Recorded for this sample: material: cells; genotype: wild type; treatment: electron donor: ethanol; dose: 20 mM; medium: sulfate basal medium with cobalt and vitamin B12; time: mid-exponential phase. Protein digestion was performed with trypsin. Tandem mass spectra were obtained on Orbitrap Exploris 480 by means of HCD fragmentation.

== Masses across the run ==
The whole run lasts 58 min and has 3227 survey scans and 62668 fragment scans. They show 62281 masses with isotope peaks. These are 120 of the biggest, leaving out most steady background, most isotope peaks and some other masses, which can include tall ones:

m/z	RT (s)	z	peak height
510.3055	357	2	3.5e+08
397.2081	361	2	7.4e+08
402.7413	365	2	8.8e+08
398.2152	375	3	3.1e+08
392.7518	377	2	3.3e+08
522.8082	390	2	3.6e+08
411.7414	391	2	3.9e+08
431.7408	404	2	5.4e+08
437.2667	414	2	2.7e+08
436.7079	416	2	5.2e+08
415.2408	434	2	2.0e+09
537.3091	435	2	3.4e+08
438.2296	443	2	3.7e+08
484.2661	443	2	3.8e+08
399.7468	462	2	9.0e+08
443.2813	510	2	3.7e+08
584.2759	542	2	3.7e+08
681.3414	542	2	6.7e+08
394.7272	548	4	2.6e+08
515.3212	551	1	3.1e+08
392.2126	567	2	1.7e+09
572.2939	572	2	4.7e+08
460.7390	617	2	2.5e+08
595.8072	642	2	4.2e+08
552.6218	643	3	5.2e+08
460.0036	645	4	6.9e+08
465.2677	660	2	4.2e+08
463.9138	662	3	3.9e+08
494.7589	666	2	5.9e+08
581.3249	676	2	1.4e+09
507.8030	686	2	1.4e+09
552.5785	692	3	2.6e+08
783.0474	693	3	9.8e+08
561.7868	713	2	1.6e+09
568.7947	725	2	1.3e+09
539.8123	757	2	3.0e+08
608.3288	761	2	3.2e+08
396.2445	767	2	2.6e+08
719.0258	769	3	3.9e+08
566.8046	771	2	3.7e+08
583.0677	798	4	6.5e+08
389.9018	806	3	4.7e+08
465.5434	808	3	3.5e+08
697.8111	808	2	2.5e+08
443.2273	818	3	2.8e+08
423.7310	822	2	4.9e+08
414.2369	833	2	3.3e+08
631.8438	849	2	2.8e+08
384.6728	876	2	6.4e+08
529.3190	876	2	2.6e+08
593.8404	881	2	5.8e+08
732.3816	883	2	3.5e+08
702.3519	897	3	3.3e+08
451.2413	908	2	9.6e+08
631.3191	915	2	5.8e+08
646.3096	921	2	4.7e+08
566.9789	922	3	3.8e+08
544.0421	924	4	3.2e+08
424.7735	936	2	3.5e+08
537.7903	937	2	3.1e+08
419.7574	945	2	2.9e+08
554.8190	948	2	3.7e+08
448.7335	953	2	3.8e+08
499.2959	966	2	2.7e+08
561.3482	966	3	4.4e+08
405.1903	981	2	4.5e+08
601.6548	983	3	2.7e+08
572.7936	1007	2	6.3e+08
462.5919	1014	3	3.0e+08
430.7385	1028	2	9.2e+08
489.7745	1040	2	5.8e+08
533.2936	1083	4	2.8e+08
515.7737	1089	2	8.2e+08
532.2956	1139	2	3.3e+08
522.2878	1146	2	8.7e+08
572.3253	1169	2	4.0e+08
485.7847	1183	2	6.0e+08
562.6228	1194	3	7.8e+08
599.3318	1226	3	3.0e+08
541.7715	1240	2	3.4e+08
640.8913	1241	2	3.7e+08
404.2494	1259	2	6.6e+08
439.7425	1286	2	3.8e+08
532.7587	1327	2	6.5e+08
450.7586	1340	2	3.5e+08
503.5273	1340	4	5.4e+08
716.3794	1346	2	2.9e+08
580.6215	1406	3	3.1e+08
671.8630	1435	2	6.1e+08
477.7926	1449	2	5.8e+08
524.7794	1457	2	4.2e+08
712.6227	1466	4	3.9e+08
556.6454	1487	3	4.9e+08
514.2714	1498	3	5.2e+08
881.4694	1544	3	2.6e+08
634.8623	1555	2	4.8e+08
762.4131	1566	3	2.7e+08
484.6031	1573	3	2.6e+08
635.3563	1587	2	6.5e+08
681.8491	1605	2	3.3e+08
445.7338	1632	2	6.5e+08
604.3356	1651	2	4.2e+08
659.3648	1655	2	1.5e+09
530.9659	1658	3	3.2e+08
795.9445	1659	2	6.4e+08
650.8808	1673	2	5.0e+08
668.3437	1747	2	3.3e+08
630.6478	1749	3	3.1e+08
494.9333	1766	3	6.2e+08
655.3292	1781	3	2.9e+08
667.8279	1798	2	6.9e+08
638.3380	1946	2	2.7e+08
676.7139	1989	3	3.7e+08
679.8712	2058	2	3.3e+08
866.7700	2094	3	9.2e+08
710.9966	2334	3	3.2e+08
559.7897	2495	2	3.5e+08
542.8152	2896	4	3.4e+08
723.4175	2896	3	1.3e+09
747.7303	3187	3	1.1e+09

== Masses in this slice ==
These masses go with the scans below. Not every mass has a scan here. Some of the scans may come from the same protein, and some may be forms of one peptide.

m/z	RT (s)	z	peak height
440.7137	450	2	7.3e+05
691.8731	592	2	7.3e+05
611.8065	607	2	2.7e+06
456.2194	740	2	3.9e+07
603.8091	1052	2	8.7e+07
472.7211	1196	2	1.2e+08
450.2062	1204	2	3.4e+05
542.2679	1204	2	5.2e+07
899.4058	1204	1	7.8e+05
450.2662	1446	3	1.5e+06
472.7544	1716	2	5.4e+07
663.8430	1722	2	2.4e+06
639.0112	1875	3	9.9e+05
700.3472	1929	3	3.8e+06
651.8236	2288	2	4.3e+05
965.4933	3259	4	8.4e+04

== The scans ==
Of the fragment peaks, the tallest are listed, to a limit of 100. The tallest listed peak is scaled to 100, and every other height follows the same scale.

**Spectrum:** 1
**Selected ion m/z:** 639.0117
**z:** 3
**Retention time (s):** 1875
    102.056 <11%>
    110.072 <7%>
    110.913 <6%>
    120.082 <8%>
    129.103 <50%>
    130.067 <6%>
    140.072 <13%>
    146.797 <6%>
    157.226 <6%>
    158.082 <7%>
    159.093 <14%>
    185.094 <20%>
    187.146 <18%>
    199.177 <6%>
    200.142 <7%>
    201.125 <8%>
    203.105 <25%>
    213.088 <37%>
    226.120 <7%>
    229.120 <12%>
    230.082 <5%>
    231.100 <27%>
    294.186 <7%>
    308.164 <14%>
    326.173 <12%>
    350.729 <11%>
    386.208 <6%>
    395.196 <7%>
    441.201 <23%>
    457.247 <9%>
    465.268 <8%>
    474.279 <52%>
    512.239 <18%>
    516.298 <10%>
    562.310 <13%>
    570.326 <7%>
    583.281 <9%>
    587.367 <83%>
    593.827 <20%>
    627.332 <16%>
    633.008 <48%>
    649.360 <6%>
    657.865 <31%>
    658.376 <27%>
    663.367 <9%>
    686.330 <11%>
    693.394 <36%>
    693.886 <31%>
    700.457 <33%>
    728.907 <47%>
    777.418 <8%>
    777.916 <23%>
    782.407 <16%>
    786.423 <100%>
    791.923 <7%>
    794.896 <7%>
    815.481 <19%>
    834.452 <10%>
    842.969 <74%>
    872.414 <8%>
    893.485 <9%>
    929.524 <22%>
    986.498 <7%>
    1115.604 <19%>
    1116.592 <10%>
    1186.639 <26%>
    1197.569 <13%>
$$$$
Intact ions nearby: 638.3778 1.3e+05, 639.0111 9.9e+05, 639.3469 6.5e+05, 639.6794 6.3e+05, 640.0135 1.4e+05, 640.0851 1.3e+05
What each peak is:
474.279  y5
587.367  y6 +L
294.186  y6 2+
700.457  y7 +L
350.729  y7 2+
815.481  y8 +D
929.524  y9 +N
465.268  y9 2+
1115.604  y10 +W
1186.639  y11 +A
593.827  y11 2+
657.865  y12 2+ +K
693.394  y13 2+ +A
728.907  y14 2+ +A
786.423  y15 2+ +D
842.969  y16 2+ +L
562.310  y16 3+
893.485  y17 2+ +T
231.100  b2 +ET
986.498  b9
129.103  y1-H2O
457.247  y5-NH3
570.326  y6-NH3
649.360  y12-NH3 2+
777.418  y15-H2O 2+
777.916  y15-NH3 2+
834.452  y16-NH3 2+
213.088  b2-H2O
326.173  b3-H2O
441.201  b4-H2O
512.239  b5-H2O
583.281  b6-H2O
782.407  b8-H2O
1197.569  b11-H2O
102.056  a1
203.105  a2
633.008  parent-H2O 3+
200.142  int(AK)
201.125  int(LD-CO)
229.120  int(LD)
386.208  int(DAAK)
159.093  imm(W)
Match: ETLDAAKAWNDLLGRGGK
Confidence: very strong, 99%
Close rivals: none in contention
From: Deoxyhypusine synthase (C3Y92_09330, A0A4P6HJM4, Solidesulfovibrio carbinolicus)

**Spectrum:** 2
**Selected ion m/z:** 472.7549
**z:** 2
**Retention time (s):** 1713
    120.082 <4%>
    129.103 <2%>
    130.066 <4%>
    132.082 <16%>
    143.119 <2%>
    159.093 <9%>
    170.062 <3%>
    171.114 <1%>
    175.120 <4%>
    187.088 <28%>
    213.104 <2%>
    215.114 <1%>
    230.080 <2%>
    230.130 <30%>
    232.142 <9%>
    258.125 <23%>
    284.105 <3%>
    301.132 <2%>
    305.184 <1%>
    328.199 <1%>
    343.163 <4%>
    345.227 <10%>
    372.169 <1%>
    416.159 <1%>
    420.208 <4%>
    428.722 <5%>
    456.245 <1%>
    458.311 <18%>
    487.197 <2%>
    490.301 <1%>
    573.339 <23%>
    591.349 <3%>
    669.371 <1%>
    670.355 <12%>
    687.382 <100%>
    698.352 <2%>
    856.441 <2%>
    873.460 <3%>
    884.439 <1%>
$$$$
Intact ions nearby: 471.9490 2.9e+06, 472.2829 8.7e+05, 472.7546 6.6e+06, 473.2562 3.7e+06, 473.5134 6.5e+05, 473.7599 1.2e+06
What each peak is:
175.120  y1 +R
232.142  y2 +G
345.227  y3 +L
458.311  y4 +L
573.339  y5 +D
687.382  y6 +N
873.460  y7 +W
258.125  b2 +AW
372.169  b3 +N
487.197  b4 +D
215.114  y2-NH3
328.199  y3-NH3
669.371  y6-H2O
670.355  y6-NH3
856.441  y7-NH3
428.722  y7-NH3 2+
230.130  a2
143.119  int(LG-CO)
171.114  int(LG)
230.080  int(ND)
301.132  int(WN)
343.163  int(NDL)
416.159  int(WND)
456.245  int(NDLL)
159.093  imm(W)
Match: AWNDLLGR
Confidence: very strong, 99%
Close rivals: none in contention
From: Deoxyhypusine synthase (C3Y92_09330, A0A4P6HJM4, Solidesulfovibrio carbinolicus)

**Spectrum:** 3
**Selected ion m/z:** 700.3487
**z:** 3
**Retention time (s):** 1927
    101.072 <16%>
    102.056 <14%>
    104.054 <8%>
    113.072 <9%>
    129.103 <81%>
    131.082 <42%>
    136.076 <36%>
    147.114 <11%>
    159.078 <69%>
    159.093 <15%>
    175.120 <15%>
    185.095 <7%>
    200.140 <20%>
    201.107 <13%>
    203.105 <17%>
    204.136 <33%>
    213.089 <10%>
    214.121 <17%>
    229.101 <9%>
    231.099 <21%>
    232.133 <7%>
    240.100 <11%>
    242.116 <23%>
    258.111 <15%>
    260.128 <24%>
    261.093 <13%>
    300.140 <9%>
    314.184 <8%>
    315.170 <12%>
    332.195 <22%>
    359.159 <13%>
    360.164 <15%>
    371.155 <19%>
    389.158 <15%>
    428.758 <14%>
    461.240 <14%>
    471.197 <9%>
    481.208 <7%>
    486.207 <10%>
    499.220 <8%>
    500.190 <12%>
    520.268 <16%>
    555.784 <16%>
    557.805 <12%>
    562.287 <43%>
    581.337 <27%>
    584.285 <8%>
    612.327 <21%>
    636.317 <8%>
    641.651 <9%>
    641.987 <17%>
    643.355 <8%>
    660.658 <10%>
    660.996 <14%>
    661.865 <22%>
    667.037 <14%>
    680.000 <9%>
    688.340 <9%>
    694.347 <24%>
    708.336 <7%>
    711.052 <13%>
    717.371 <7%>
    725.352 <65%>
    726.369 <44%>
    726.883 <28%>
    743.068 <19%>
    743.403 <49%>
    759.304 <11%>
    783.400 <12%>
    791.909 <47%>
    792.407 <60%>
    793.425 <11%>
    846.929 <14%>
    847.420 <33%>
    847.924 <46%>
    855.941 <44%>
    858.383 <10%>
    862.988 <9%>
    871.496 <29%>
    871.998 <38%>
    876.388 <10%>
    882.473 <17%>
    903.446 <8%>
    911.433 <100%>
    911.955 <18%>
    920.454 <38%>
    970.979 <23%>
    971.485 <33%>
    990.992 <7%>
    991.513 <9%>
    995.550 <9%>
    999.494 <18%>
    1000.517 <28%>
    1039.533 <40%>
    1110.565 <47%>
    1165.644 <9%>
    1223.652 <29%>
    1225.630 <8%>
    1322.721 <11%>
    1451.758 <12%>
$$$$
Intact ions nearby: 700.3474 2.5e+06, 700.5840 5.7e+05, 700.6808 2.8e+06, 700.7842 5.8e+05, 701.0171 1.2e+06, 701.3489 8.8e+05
What each peak is:
147.114  y1 +K
204.136  y2 +G
332.195  y3 +Q
461.240  y4 +E
562.287  y5 +T
725.352  y6 +Y
911.433  y7 +W
1039.533  y8 +K
520.268  y8 2+
1110.565  y9 +A
555.784  y9 2+
1223.652  y10 +L
612.327  y10 2+
1322.721  y11 +V
661.865  y11 2+
1451.758  y12 +E
791.909  y13 2+ +M
855.941  y14 2+ +Q
920.454  y15 2+ +E
970.979  y16 2+ +T
999.494  y17 2+ +G
159.078  b2 +TG
260.128  b3 +T
876.388  b8
129.103  y1-H2O
314.184  y3-H2O
315.170  y3-NH3
783.400  y13-NH3 2+
846.929  y14-H2O 2+
847.420  y14-NH3 2+
242.116  b3-H2O
371.155  b4-H2O
499.220  b5-H2O
759.304  b7-H2O
131.082  a2
232.133  a3
694.347  parent-H2O 3+
200.140  int(AK)
203.105  int(TE-CO)
213.089  int(TE-H2O)
231.099  int(TE)
240.100  int(EQ-H2O)
258.111  int(EQ)
261.093  int(ME)
359.159  int(TEQ)
360.164  int(MEV)
101.072  imm(Q)
102.056  imm(E)
104.054  imm(M)
136.076  imm(Y)
159.093  imm(W)
792.407  y13 2+ iso1
847.924  y14-NH3 2+ iso1
971.485  y16 2+ iso1
Match: TGTEQMEVLAKWYTEQGK
Confidence: very strong, 99%
Close rivals: none in contention
From: Deoxyhypusine synthase (C3Y92_09330, A0A4P6HJM4, Solidesulfovibrio carbinolicus)

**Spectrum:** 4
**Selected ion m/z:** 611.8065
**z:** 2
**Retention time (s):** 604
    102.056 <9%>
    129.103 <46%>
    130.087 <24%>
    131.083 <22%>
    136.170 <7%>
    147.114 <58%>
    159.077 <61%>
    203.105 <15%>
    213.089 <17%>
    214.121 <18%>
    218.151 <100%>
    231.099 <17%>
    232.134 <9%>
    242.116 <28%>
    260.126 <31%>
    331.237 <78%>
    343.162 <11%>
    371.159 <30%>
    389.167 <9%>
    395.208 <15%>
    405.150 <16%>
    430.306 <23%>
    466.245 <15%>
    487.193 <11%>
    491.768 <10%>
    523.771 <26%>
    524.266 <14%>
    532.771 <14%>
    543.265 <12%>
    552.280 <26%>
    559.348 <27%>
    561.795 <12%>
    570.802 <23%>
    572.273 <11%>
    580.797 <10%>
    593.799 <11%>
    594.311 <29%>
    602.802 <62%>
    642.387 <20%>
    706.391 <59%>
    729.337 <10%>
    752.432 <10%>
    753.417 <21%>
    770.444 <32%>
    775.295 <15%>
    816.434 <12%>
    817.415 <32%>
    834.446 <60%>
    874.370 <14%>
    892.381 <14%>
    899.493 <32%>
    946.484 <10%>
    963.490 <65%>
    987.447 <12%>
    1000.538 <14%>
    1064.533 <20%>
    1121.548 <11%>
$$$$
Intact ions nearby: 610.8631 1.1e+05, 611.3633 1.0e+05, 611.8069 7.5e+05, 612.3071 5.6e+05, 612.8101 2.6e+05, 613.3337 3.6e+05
Against scan 3, the neutral mass is about 876.43 Da lighter. The peaks in common include that scan's b2, b3 and y1. Moved by the same mass, divided by the ion's charge: scan 3's y16 2+ to 532.771 (y9 2+ here).
What each peak is:
147.114  y1 +K
218.151  y2 +A
331.237  y3 +L
430.306  y4 +V
559.348  y5 +E
706.391  y6 +M(+15.99)
834.446  y7 +Q
963.490  y8 +E
1064.533  y9 +T
532.771  y9 2+
1121.548  y10 +G
159.077  b2 +TG
260.126  b3 +T
389.167  b4 +E
892.381  b8
129.103  y1-H2O
130.087  y1-NH3
642.387  y6-CH4SO
770.444  y7-CH4SO
816.434  y7-H2O
817.415  y7-NH3
899.493  y8-CH4SO
1000.538  y9-CH4SO
523.771  y9-H2O 2+
524.266  y9-NH3 2+
552.280  y10-H2O 2+
242.116  b3-H2O
371.159  b4-H2O
775.295  b7-H2O
874.370  b8-H2O
987.447  b9-H2O
131.083  a2
232.134  a3
602.802  parent-H2O 2+
203.105  int(TE-CO)
213.089  int(TE-H2O)
231.099  int(TE)
405.150  int(EQM(+15.99))
102.056  imm(E)
Match: TGTEQM(+15.99)EVLAK
Confidence: very strong, 99%
Close rivals: none in contention
From: Deoxyhypusine synthase (C3Y92_09330, A0A4P6HJM4, Solidesulfovibrio carbinolicus)

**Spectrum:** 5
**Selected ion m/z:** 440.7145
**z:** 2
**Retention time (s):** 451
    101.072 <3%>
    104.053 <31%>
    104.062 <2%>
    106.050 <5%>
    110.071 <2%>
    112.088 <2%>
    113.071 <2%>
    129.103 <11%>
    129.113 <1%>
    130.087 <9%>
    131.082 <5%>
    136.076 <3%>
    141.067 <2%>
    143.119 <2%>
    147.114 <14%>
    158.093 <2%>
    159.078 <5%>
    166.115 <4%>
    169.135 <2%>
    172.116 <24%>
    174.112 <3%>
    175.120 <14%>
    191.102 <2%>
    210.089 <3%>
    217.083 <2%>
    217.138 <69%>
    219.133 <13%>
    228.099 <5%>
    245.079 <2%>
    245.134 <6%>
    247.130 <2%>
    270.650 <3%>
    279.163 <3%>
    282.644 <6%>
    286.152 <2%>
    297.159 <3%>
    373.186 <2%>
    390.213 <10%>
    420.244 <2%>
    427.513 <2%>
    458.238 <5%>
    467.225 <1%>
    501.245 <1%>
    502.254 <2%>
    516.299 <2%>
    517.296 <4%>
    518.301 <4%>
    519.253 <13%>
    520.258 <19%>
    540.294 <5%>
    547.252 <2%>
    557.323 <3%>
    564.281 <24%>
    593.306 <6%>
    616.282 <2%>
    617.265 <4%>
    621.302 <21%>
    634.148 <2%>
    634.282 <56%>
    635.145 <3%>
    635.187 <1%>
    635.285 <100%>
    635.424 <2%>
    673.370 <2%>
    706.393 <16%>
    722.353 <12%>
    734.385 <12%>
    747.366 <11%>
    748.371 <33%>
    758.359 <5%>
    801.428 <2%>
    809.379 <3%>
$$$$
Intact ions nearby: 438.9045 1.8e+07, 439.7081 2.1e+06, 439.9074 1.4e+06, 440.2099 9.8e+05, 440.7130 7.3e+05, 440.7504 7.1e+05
What each peak is:
175.120  y1 +R
467.225  y3 +YE
564.281  y4 +P
282.644  y4 2+
722.353  y6 +SA
809.379  y7 +S
159.078  b2 +AS
158.093  y1-NH3
286.152  y2-H2O
547.252  y4-NH3
141.067  b2-H2O
228.099  b3-H2O
131.082  a2
112.088  imm(R-NH3)
129.113  imm(R)
136.076  imm(Y)
Match: ASSAPYER
Confidence: strong, 90%
Close rivals: none in contention
From: SGNH/GDSL hydrolase family protein (C3Y92_00185, A0A4P6HF74, Solidesulfovibrio carbinolicus)
Likely interfering peptide: MIDESQR [z=2] - b2 245.134, y3 390.213, y4 519.253, y5 634.282, y6 747.366

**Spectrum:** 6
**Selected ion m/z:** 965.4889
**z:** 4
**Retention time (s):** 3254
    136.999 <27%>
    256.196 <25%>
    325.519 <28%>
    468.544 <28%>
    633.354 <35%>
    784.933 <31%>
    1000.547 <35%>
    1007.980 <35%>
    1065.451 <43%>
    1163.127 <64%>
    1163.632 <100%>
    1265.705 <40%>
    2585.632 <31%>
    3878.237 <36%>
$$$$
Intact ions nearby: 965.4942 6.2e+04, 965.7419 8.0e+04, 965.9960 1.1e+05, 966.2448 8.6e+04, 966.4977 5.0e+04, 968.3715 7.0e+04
What each peak is:
1265.705  y11
633.354  y11 2+
1000.547  y17 2+
1163.127  y20 2+ +PDI
1065.451  b8
1163.632  y20 2+ iso1
Match: FPYEYMYALLDQPDIAQFFQIPKEHSWVLAAK
Confidence: weak, 60%
Close rivals: none in contention
From: Deoxyhypusine synthase (C3Y92_09330, A0A4P6HJM4, Solidesulfovibrio carbinolicus), if the peptide is right

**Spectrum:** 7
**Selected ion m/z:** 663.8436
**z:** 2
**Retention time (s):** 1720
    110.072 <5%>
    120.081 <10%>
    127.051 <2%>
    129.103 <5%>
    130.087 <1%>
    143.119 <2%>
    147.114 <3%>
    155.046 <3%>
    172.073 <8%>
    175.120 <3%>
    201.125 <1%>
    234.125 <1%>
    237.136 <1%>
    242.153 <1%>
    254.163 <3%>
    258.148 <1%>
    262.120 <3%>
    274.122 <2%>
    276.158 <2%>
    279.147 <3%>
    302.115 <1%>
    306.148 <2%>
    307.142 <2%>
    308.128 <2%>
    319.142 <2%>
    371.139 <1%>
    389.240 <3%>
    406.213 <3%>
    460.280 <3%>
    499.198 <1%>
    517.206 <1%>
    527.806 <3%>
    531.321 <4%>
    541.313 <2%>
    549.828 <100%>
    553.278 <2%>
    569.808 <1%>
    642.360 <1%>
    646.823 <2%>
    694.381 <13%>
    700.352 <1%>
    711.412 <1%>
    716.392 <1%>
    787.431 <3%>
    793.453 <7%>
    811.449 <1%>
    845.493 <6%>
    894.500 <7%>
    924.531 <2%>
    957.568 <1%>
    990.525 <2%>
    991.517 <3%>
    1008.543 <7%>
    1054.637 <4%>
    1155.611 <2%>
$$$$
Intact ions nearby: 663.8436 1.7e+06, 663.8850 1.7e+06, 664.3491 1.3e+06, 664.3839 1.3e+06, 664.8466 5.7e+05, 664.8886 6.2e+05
What each peak is:
147.114  y1 +K
276.158  y2 +E
389.240  y3 +L
460.280  y4 +A
531.321  y5 +A
694.381  y6 +Y
793.453  y7 +V
894.500  y8 +T
1008.543  y9 +N
1155.611  y10 +F
172.073  b2 +GN
319.142  b3 +F
129.103  y1-H2O
130.087  y1-NH3
258.148  y2-H2O
990.525  y9-H2O
991.517  y9-NH3
155.046  b2-NH3
302.115  b3-NH3
517.206  b5-NH3
306.148  int(YAA)
120.081  imm(F)
Match: GNFNTVYAALEK
Confidence: very strong, 99%
Close rivals: none in contention
From: SGNH/GDSL hydrolase family protein (C3Y92_00185, A0A4P6HF74, Solidesulfovibrio carbinolicus)

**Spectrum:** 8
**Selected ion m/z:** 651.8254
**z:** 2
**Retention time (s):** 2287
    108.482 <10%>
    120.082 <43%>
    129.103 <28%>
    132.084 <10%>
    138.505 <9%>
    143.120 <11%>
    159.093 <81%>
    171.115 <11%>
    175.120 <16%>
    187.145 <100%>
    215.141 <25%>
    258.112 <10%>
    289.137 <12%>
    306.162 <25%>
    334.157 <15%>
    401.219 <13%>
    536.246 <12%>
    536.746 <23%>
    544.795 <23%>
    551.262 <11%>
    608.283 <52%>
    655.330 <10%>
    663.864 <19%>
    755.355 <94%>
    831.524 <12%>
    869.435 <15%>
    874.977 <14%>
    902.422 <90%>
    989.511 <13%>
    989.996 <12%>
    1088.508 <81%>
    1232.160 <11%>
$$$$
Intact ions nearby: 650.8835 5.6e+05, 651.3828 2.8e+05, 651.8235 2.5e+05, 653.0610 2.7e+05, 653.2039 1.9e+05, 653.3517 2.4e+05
What each peak is:
175.120  y1 +R
306.162  y2 +M
551.262  y5 +GST
608.283  y6 +G
755.355  y7 +F
902.422  y8 +F
1088.508  y9 +W
215.141  b2 +TI
401.219  b3 +W
289.137  y2-NH3
536.246  y9-NH3 2+
187.145  a2
334.157  int(WF)
120.082  imm(F)
159.093  imm(W)
Match: TIWFFGGSTMR
Confidence: very strong, 99%
Close rivals: none in contention
From: SGNH/GDSL hydrolase family protein (C3Y92_00185, A0A4P6HF74, Solidesulfovibrio carbinolicus)

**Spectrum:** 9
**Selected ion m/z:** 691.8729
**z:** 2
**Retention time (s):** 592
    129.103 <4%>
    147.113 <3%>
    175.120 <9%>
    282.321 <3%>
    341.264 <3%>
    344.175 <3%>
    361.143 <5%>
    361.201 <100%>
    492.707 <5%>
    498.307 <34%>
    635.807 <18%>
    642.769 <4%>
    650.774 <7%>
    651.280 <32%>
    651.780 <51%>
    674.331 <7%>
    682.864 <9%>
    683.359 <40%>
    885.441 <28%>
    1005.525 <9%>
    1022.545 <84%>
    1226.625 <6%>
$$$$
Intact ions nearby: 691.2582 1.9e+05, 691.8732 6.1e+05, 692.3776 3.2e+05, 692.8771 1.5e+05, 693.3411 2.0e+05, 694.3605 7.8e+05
What each peak is: none made
Match: unidentified

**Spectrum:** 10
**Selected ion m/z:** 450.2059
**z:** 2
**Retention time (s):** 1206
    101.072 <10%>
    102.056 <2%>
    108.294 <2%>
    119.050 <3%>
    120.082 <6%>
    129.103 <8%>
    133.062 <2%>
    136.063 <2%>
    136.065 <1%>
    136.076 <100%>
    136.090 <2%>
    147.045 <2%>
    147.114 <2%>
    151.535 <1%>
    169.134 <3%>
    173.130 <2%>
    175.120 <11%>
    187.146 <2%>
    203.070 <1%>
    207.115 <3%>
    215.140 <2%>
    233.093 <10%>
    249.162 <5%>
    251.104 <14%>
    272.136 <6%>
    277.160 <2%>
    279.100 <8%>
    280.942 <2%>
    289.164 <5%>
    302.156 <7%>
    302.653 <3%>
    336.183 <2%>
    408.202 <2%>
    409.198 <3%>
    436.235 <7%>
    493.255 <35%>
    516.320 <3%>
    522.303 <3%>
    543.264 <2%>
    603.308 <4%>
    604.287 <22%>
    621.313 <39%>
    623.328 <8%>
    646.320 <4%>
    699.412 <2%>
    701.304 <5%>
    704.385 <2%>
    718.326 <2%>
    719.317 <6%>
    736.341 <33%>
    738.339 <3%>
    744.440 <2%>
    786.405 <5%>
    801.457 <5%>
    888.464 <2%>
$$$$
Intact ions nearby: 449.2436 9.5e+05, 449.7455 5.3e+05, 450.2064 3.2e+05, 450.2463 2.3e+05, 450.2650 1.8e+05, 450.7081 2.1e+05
What each peak is:
175.120  y1 +R
289.164  y2 +N
436.235  y3 +F
493.255  y4 +G
621.313  y5 +Q
736.341  y6 +D
279.100  b2 +YD
272.136  y2-NH3
604.287  y5-NH3
718.326  y6-H2O
719.317  y6-NH3
251.104  a2
101.072  imm(Q)
120.082  imm(F)
136.076  imm(Y)
Match: YDQGFNR
Confidence: very strong, 99%
Close rivals: none in contention
From: Deoxyhypusine synthase (C3Y92_09330, A0A4P6HJM4, Solidesulfovibrio carbinolicus)

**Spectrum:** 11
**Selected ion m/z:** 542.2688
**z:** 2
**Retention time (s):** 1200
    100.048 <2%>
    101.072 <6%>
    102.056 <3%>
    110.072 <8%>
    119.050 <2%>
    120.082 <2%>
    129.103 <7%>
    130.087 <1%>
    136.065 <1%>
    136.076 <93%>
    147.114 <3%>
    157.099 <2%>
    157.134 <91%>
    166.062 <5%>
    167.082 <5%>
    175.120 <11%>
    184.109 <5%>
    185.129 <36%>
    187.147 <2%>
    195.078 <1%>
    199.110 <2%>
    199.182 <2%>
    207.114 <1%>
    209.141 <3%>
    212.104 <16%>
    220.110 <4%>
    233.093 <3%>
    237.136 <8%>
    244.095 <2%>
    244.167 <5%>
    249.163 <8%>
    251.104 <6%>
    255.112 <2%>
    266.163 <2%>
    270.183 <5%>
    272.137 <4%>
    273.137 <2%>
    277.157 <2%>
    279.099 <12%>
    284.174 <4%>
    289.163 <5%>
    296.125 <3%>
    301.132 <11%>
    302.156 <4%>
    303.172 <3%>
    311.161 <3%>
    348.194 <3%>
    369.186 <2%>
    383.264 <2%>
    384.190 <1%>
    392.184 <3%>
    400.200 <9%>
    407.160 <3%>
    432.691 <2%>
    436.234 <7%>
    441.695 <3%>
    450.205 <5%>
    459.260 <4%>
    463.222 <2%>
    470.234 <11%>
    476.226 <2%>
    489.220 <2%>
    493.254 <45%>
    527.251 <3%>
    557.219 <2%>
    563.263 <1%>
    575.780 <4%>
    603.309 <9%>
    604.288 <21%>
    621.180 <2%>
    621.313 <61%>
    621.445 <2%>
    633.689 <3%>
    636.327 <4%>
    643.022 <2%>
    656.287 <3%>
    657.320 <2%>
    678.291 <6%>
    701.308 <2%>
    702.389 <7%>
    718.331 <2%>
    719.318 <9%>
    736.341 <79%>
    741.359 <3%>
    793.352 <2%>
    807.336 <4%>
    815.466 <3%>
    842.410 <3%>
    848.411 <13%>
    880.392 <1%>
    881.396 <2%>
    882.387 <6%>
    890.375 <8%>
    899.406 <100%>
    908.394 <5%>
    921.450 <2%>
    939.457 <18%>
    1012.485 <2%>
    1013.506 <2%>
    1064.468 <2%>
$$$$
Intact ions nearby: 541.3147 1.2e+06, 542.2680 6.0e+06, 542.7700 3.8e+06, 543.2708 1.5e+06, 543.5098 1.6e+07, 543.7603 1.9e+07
Against scan 10, the neutral mass is about 184.13 Da heavier. The two peak together, so the shorter may have broken off the longer in the ion source. The peaks in common include that scan's y1, y2, y3, y4, y5 and y6. Shifted by that mass: that scan's b2 to 463.222 (b4 here).
What each peak is:
175.120  y1 +R
289.163  y2 +N
436.234  y3 +F
493.254  y4 +G
621.313  y5 +Q
311.161  y5 2+
736.341  y6 +D
899.406  y7 +Y
450.205  y7 2+
1012.485  y8 +L
185.129  b2 +AL
348.194  b3 +Y
463.222  b4 +D
272.137  y2-NH3
476.226  y4-NH3
604.288  y5-NH3
718.331  y6-H2O
719.318  y6-NH3
881.396  y7-H2O
882.387  y7-NH3
441.695  y7-NH3 2+
157.134  a2
244.095  int(DQ)
249.163  int(LY-CO)
251.104  int(YD-CO)
277.157  int(LY)
279.099  int(YD)
392.184  int(LYD)
407.160  int(YDQ)
101.072  imm(Q)
120.082  imm(F)
136.076  imm(Y)
Match: ALYDQGFNR
Confidence: very strong, 99%
Close rivals: none in contention
From: Deoxyhypusine synthase (C3Y92_09330, A0A4P6HJM4, Solidesulfovibrio carbinolicus)
Likely interfering peptide: GVLLVGSPGTGK [z=2] - y1 147.114, b2 157.099, b3 270.183, y5 459.260, y7 603.309, y9 815.466

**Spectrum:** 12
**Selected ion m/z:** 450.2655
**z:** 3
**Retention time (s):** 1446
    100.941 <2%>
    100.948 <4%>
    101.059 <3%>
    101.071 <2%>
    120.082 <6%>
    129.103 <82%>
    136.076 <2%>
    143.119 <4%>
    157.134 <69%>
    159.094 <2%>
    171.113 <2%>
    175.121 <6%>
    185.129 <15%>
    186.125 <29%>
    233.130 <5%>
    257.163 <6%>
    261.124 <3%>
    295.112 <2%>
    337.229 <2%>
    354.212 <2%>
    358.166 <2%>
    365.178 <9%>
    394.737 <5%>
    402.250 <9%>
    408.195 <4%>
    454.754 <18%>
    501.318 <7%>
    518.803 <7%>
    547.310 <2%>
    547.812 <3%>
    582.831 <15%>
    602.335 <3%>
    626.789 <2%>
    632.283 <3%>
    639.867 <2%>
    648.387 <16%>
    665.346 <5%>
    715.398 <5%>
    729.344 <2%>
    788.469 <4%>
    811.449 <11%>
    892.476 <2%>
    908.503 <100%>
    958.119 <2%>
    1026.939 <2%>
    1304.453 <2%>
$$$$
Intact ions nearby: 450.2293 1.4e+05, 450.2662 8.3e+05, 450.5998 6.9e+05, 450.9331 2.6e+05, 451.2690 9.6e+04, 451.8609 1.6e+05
What each peak is:
175.121  y1 +R
402.250  y3 +NL
501.318  y4 +V
648.387  y5 +F
811.449  y6 +Y
908.503  y7 +P
454.754  y7 2+
518.803  y8 2+ +K
547.310  y9 2+ +G
582.831  y10 2+ +A
185.129  b2 +AL
157.134  a2
186.125  int(GK)
233.130  int(PY-CO)
257.163  int(AGK)
261.124  int(PY)
354.212  int(AGKP)
408.195  int(PYF)
120.082  imm(F)
136.076  imm(Y)
547.812  y9 2+ iso1
Match: ALAGKPYFVNLR
Confidence: very strong, 99%
Close rivals: none in contention
From: SGNH/GDSL hydrolase family protein (C3Y92_00185, A0A4P6HF74, Solidesulfovibrio carbinolicus)

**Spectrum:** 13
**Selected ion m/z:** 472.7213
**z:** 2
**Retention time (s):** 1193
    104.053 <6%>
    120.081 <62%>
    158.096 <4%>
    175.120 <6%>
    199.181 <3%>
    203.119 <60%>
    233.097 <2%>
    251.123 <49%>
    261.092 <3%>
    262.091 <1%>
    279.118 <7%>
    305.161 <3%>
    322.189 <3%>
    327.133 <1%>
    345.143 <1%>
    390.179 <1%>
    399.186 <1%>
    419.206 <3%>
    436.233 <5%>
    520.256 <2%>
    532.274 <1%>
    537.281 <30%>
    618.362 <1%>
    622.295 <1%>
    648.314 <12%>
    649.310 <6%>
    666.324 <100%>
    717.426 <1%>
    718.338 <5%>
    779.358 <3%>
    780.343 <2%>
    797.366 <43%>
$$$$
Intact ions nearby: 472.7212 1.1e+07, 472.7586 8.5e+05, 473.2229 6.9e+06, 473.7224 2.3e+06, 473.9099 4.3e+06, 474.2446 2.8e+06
What each peak is:
175.120  y1 +R
322.189  y2 +F
436.233  y3 +N
537.281  y4 +T
666.324  y5 +E
797.366  y6 +M
399.186  y6 2+
279.118  b2 +FM
305.161  y2-NH3
419.206  y3-NH3
520.256  y4-NH3
648.314  y5-H2O
779.358  y6-H2O
780.343  y6-NH3
390.179  y6-H2O 2+
251.123  a2
233.097  int(ME-CO)
261.092  int(ME)
327.133  int(ETN-H2O)
345.143  int(ETN)
104.053  imm(M)
120.081  imm(F)
Match: FMETNFR
Confidence: very strong, 99%
Close rivals: none in contention
From: Deoxyhypusine synthase (C3Y92_09330, A0A4P6HJM4, Solidesulfovibrio carbinolicus)

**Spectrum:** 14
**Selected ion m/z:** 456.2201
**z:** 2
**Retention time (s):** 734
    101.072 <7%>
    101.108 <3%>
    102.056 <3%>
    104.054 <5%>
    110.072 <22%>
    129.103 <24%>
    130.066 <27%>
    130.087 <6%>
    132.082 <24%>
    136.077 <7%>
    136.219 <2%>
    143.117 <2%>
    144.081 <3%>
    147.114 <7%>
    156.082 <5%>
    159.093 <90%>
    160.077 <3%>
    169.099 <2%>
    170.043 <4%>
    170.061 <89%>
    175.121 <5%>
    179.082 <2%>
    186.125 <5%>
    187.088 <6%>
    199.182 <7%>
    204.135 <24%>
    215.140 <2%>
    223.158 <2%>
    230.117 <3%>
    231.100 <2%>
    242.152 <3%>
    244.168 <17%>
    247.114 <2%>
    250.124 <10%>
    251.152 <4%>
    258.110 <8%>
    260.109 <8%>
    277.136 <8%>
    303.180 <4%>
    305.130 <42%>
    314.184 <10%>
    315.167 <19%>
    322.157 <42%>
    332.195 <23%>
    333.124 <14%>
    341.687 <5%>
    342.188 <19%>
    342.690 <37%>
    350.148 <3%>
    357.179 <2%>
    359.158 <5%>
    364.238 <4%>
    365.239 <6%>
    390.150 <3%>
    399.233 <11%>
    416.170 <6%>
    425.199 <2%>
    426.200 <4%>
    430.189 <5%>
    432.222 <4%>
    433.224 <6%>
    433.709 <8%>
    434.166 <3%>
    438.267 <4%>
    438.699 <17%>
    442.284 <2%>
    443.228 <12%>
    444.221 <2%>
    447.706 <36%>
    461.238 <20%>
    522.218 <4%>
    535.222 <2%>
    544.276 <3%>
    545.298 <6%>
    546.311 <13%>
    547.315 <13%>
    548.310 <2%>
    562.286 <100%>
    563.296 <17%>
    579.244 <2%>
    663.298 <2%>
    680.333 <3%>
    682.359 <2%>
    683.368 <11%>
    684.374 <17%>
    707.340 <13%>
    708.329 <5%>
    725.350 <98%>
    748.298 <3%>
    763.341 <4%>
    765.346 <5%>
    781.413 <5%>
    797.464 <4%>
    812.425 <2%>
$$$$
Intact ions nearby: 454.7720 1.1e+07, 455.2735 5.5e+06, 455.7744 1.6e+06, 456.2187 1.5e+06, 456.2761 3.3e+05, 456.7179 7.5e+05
Compared with scan 3, this peptide measures about 1187.60 Da lighter. Shared peaks include that scan's y1, y2, y3, y4, y5 and y6.
What each peak is:
147.114  y1 +K
204.135  y2 +G
332.195  y3 +Q
461.238  y4 +E
562.286  y5 +T
725.350  y6 +Y
350.148  b2 +WY
129.103  y1-H2O
130.087  y1-NH3
186.125  y2-H2O
314.184  y3-H2O
315.167  y3-NH3
443.228  y4-H2O
544.276  y5-H2O
707.340  y6-H2O
708.329  y6-NH3
748.298  b6-NH3
322.157  a2
447.706  parent-NH3 2+
230.117  int(EQ-CO)
231.100  int(TE)
258.110  int(EQ)
359.158  int(TEQ)
522.218  int(YTEQ)
101.072  imm(Q)
101.108  imm(K)
102.056  imm(E)
136.077  imm(Y)
159.093  imm(W)
Match: WYTEQGK
Confidence: very strong, 99%
Close rivals: none in contention
From: Deoxyhypusine synthase (C3Y92_09330, A0A4P6HJM4, Solidesulfovibrio carbinolicus)

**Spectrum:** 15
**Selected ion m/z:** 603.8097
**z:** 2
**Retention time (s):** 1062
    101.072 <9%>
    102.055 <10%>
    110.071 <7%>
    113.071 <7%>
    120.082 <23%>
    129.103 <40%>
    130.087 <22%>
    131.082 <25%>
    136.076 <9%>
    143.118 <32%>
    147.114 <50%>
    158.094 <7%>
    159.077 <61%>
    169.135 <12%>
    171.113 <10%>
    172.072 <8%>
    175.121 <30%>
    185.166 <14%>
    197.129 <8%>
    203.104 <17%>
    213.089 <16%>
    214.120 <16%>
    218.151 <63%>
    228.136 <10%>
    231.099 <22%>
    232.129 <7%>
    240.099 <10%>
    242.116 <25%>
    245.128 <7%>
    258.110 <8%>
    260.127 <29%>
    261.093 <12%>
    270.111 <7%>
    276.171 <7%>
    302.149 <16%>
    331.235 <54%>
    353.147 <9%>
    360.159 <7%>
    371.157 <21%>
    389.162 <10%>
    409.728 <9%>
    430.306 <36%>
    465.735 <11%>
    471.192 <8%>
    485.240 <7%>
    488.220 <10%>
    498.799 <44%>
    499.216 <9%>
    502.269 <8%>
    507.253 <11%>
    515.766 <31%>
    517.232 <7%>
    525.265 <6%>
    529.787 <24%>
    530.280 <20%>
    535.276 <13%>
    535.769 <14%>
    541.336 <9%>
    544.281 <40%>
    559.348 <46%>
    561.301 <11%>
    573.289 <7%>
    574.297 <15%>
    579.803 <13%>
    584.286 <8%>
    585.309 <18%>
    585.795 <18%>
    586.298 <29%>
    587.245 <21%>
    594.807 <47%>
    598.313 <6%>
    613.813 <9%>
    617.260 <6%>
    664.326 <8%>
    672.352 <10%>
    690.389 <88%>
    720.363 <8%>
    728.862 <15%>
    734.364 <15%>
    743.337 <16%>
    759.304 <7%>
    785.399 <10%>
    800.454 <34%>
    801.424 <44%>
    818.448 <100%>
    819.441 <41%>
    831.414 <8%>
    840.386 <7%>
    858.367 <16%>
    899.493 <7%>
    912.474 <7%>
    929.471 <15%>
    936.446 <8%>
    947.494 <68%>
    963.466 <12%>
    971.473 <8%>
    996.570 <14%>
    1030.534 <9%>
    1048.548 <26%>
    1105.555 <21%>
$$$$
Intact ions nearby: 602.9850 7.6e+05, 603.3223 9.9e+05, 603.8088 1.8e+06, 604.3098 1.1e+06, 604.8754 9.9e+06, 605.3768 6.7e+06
Relative to scan 4, this peptide measures about 15.99 Da lighter. The peaks in common include that scan's b2, b3, y1, y2, y3, y4 and y5. Shifted by that mass: that scan's y6 to 690.389, y7 to 818.448, y8 to 947.494, y9 to 1048.548, y10 to 1105.555.
What each peak is:
147.114  y1 +K
218.151  y2 +A
331.235  y3 +L
430.306  y4 +V
559.348  y5 +E
690.389  y6 +M
818.448  y7 +Q
409.728  y7 2+
947.494  y8 +E
1048.548  y9 +T
1105.555  y10 +G
159.077  b2 +TG
260.127  b3 +T
517.232  b5 +EQ
129.103  y1-H2O
130.087  y1-NH3
541.336  y5-H2O
801.424  y7-NH3
465.735  y8-NH3 2+
1030.534  y9-H2O
515.766  y9-H2O 2+
544.281  y10-H2O 2+
242.116  b3-H2O
371.157  b4-H2O
499.216  b5-H2O
759.304  b7-H2O
858.367  b8-H2O
131.082  a2
232.129  a3
594.807  parent-H2O 2+
203.104  int(TE-CO)
213.089  int(TE-H2O)
231.099  int(TE)
240.099  int(EQ-H2O)
258.110  int(EQ)
261.093  int(ME)
360.159  int(MEV)
488.220  int(QMEV)
101.072  imm(Q)
102.055  imm(E)
Match: TGTEQMEVLAK
Confidence: very strong, 99%
Close rivals: none in contention
From: Deoxyhypusine synthase (C3Y92_09330, A0A4P6HJM4, Solidesulfovibrio carbinolicus)

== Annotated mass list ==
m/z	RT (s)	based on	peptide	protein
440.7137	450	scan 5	ASSAPYER	SGNH/GDSL hydrolase family protein (A0A4P6HF74)
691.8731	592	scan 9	unknown	-
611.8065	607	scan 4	TGTEQM(+15.99)EVLAK	Deoxyhypusine synthase (A0A4P6HJM4)
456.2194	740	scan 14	WYTEQGK	Deoxyhypusine synthase (A0A4P6HJM4)
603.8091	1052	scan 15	TGTEQMEVLAK	Deoxyhypusine synthase (A0A4P6HJM4)
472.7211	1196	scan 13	FMETNFR	Deoxyhypusine synthase (A0A4P6HJM4)
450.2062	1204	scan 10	YDQGFNR	Deoxyhypusine synthase (A0A4P6HJM4)
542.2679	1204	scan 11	ALYDQGFNR	Deoxyhypusine synthase (A0A4P6HJM4)
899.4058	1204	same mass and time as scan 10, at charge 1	YDQGFNR	Deoxyhypusine synthase (A0A4P6HJM4)
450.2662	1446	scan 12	ALAGKPYFVNLR	SGNH/GDSL hydrolase family protein (A0A4P6HF74)
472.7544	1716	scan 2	AWNDLLGR	Deoxyhypusine synthase (A0A4P6HJM4)
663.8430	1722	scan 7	GNFNTVYAALEK	SGNH/GDSL hydrolase family protein (A0A4P6HF74)
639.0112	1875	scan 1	ETLDAAKAWNDLLGRGGK	Deoxyhypusine synthase (A0A4P6HJM4)
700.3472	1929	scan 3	TGTEQMEVLAKWYTEQGK	Deoxyhypusine synthase (A0A4P6HJM4)
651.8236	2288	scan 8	TIWFFGGSTMR	SGNH/GDSL hydrolase family protein (A0A4P6HF74)
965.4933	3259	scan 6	FPYEYMYALLDQPDIAQFFQIPKEHSWVLAAK (uncertain)	Deoxyhypusine synthase (A0A4P6HJM4), if the peptide is right

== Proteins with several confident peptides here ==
- Scans 1, 2, 3, 4, 10, 11, 13, 14 and 15: 8 peptides of Deoxyhypusine synthase (C3Y92_09330, A0A4P6HJM4, Solidesulfovibrio carbinolicus). These scans cover residues 7-13, 19-36, 102-110 and 211-228 of its 323 residues. Scan 6 may belong here too.
- Scans 5, 7, 8 and 12: 4 peptides of SGNH/GDSL hydrolase family protein (C3Y92_00185, A0A4P6HF74, Solidesulfovibrio carbinolicus). These scans cover residues 79-97 and 288-311 of its 361 residues.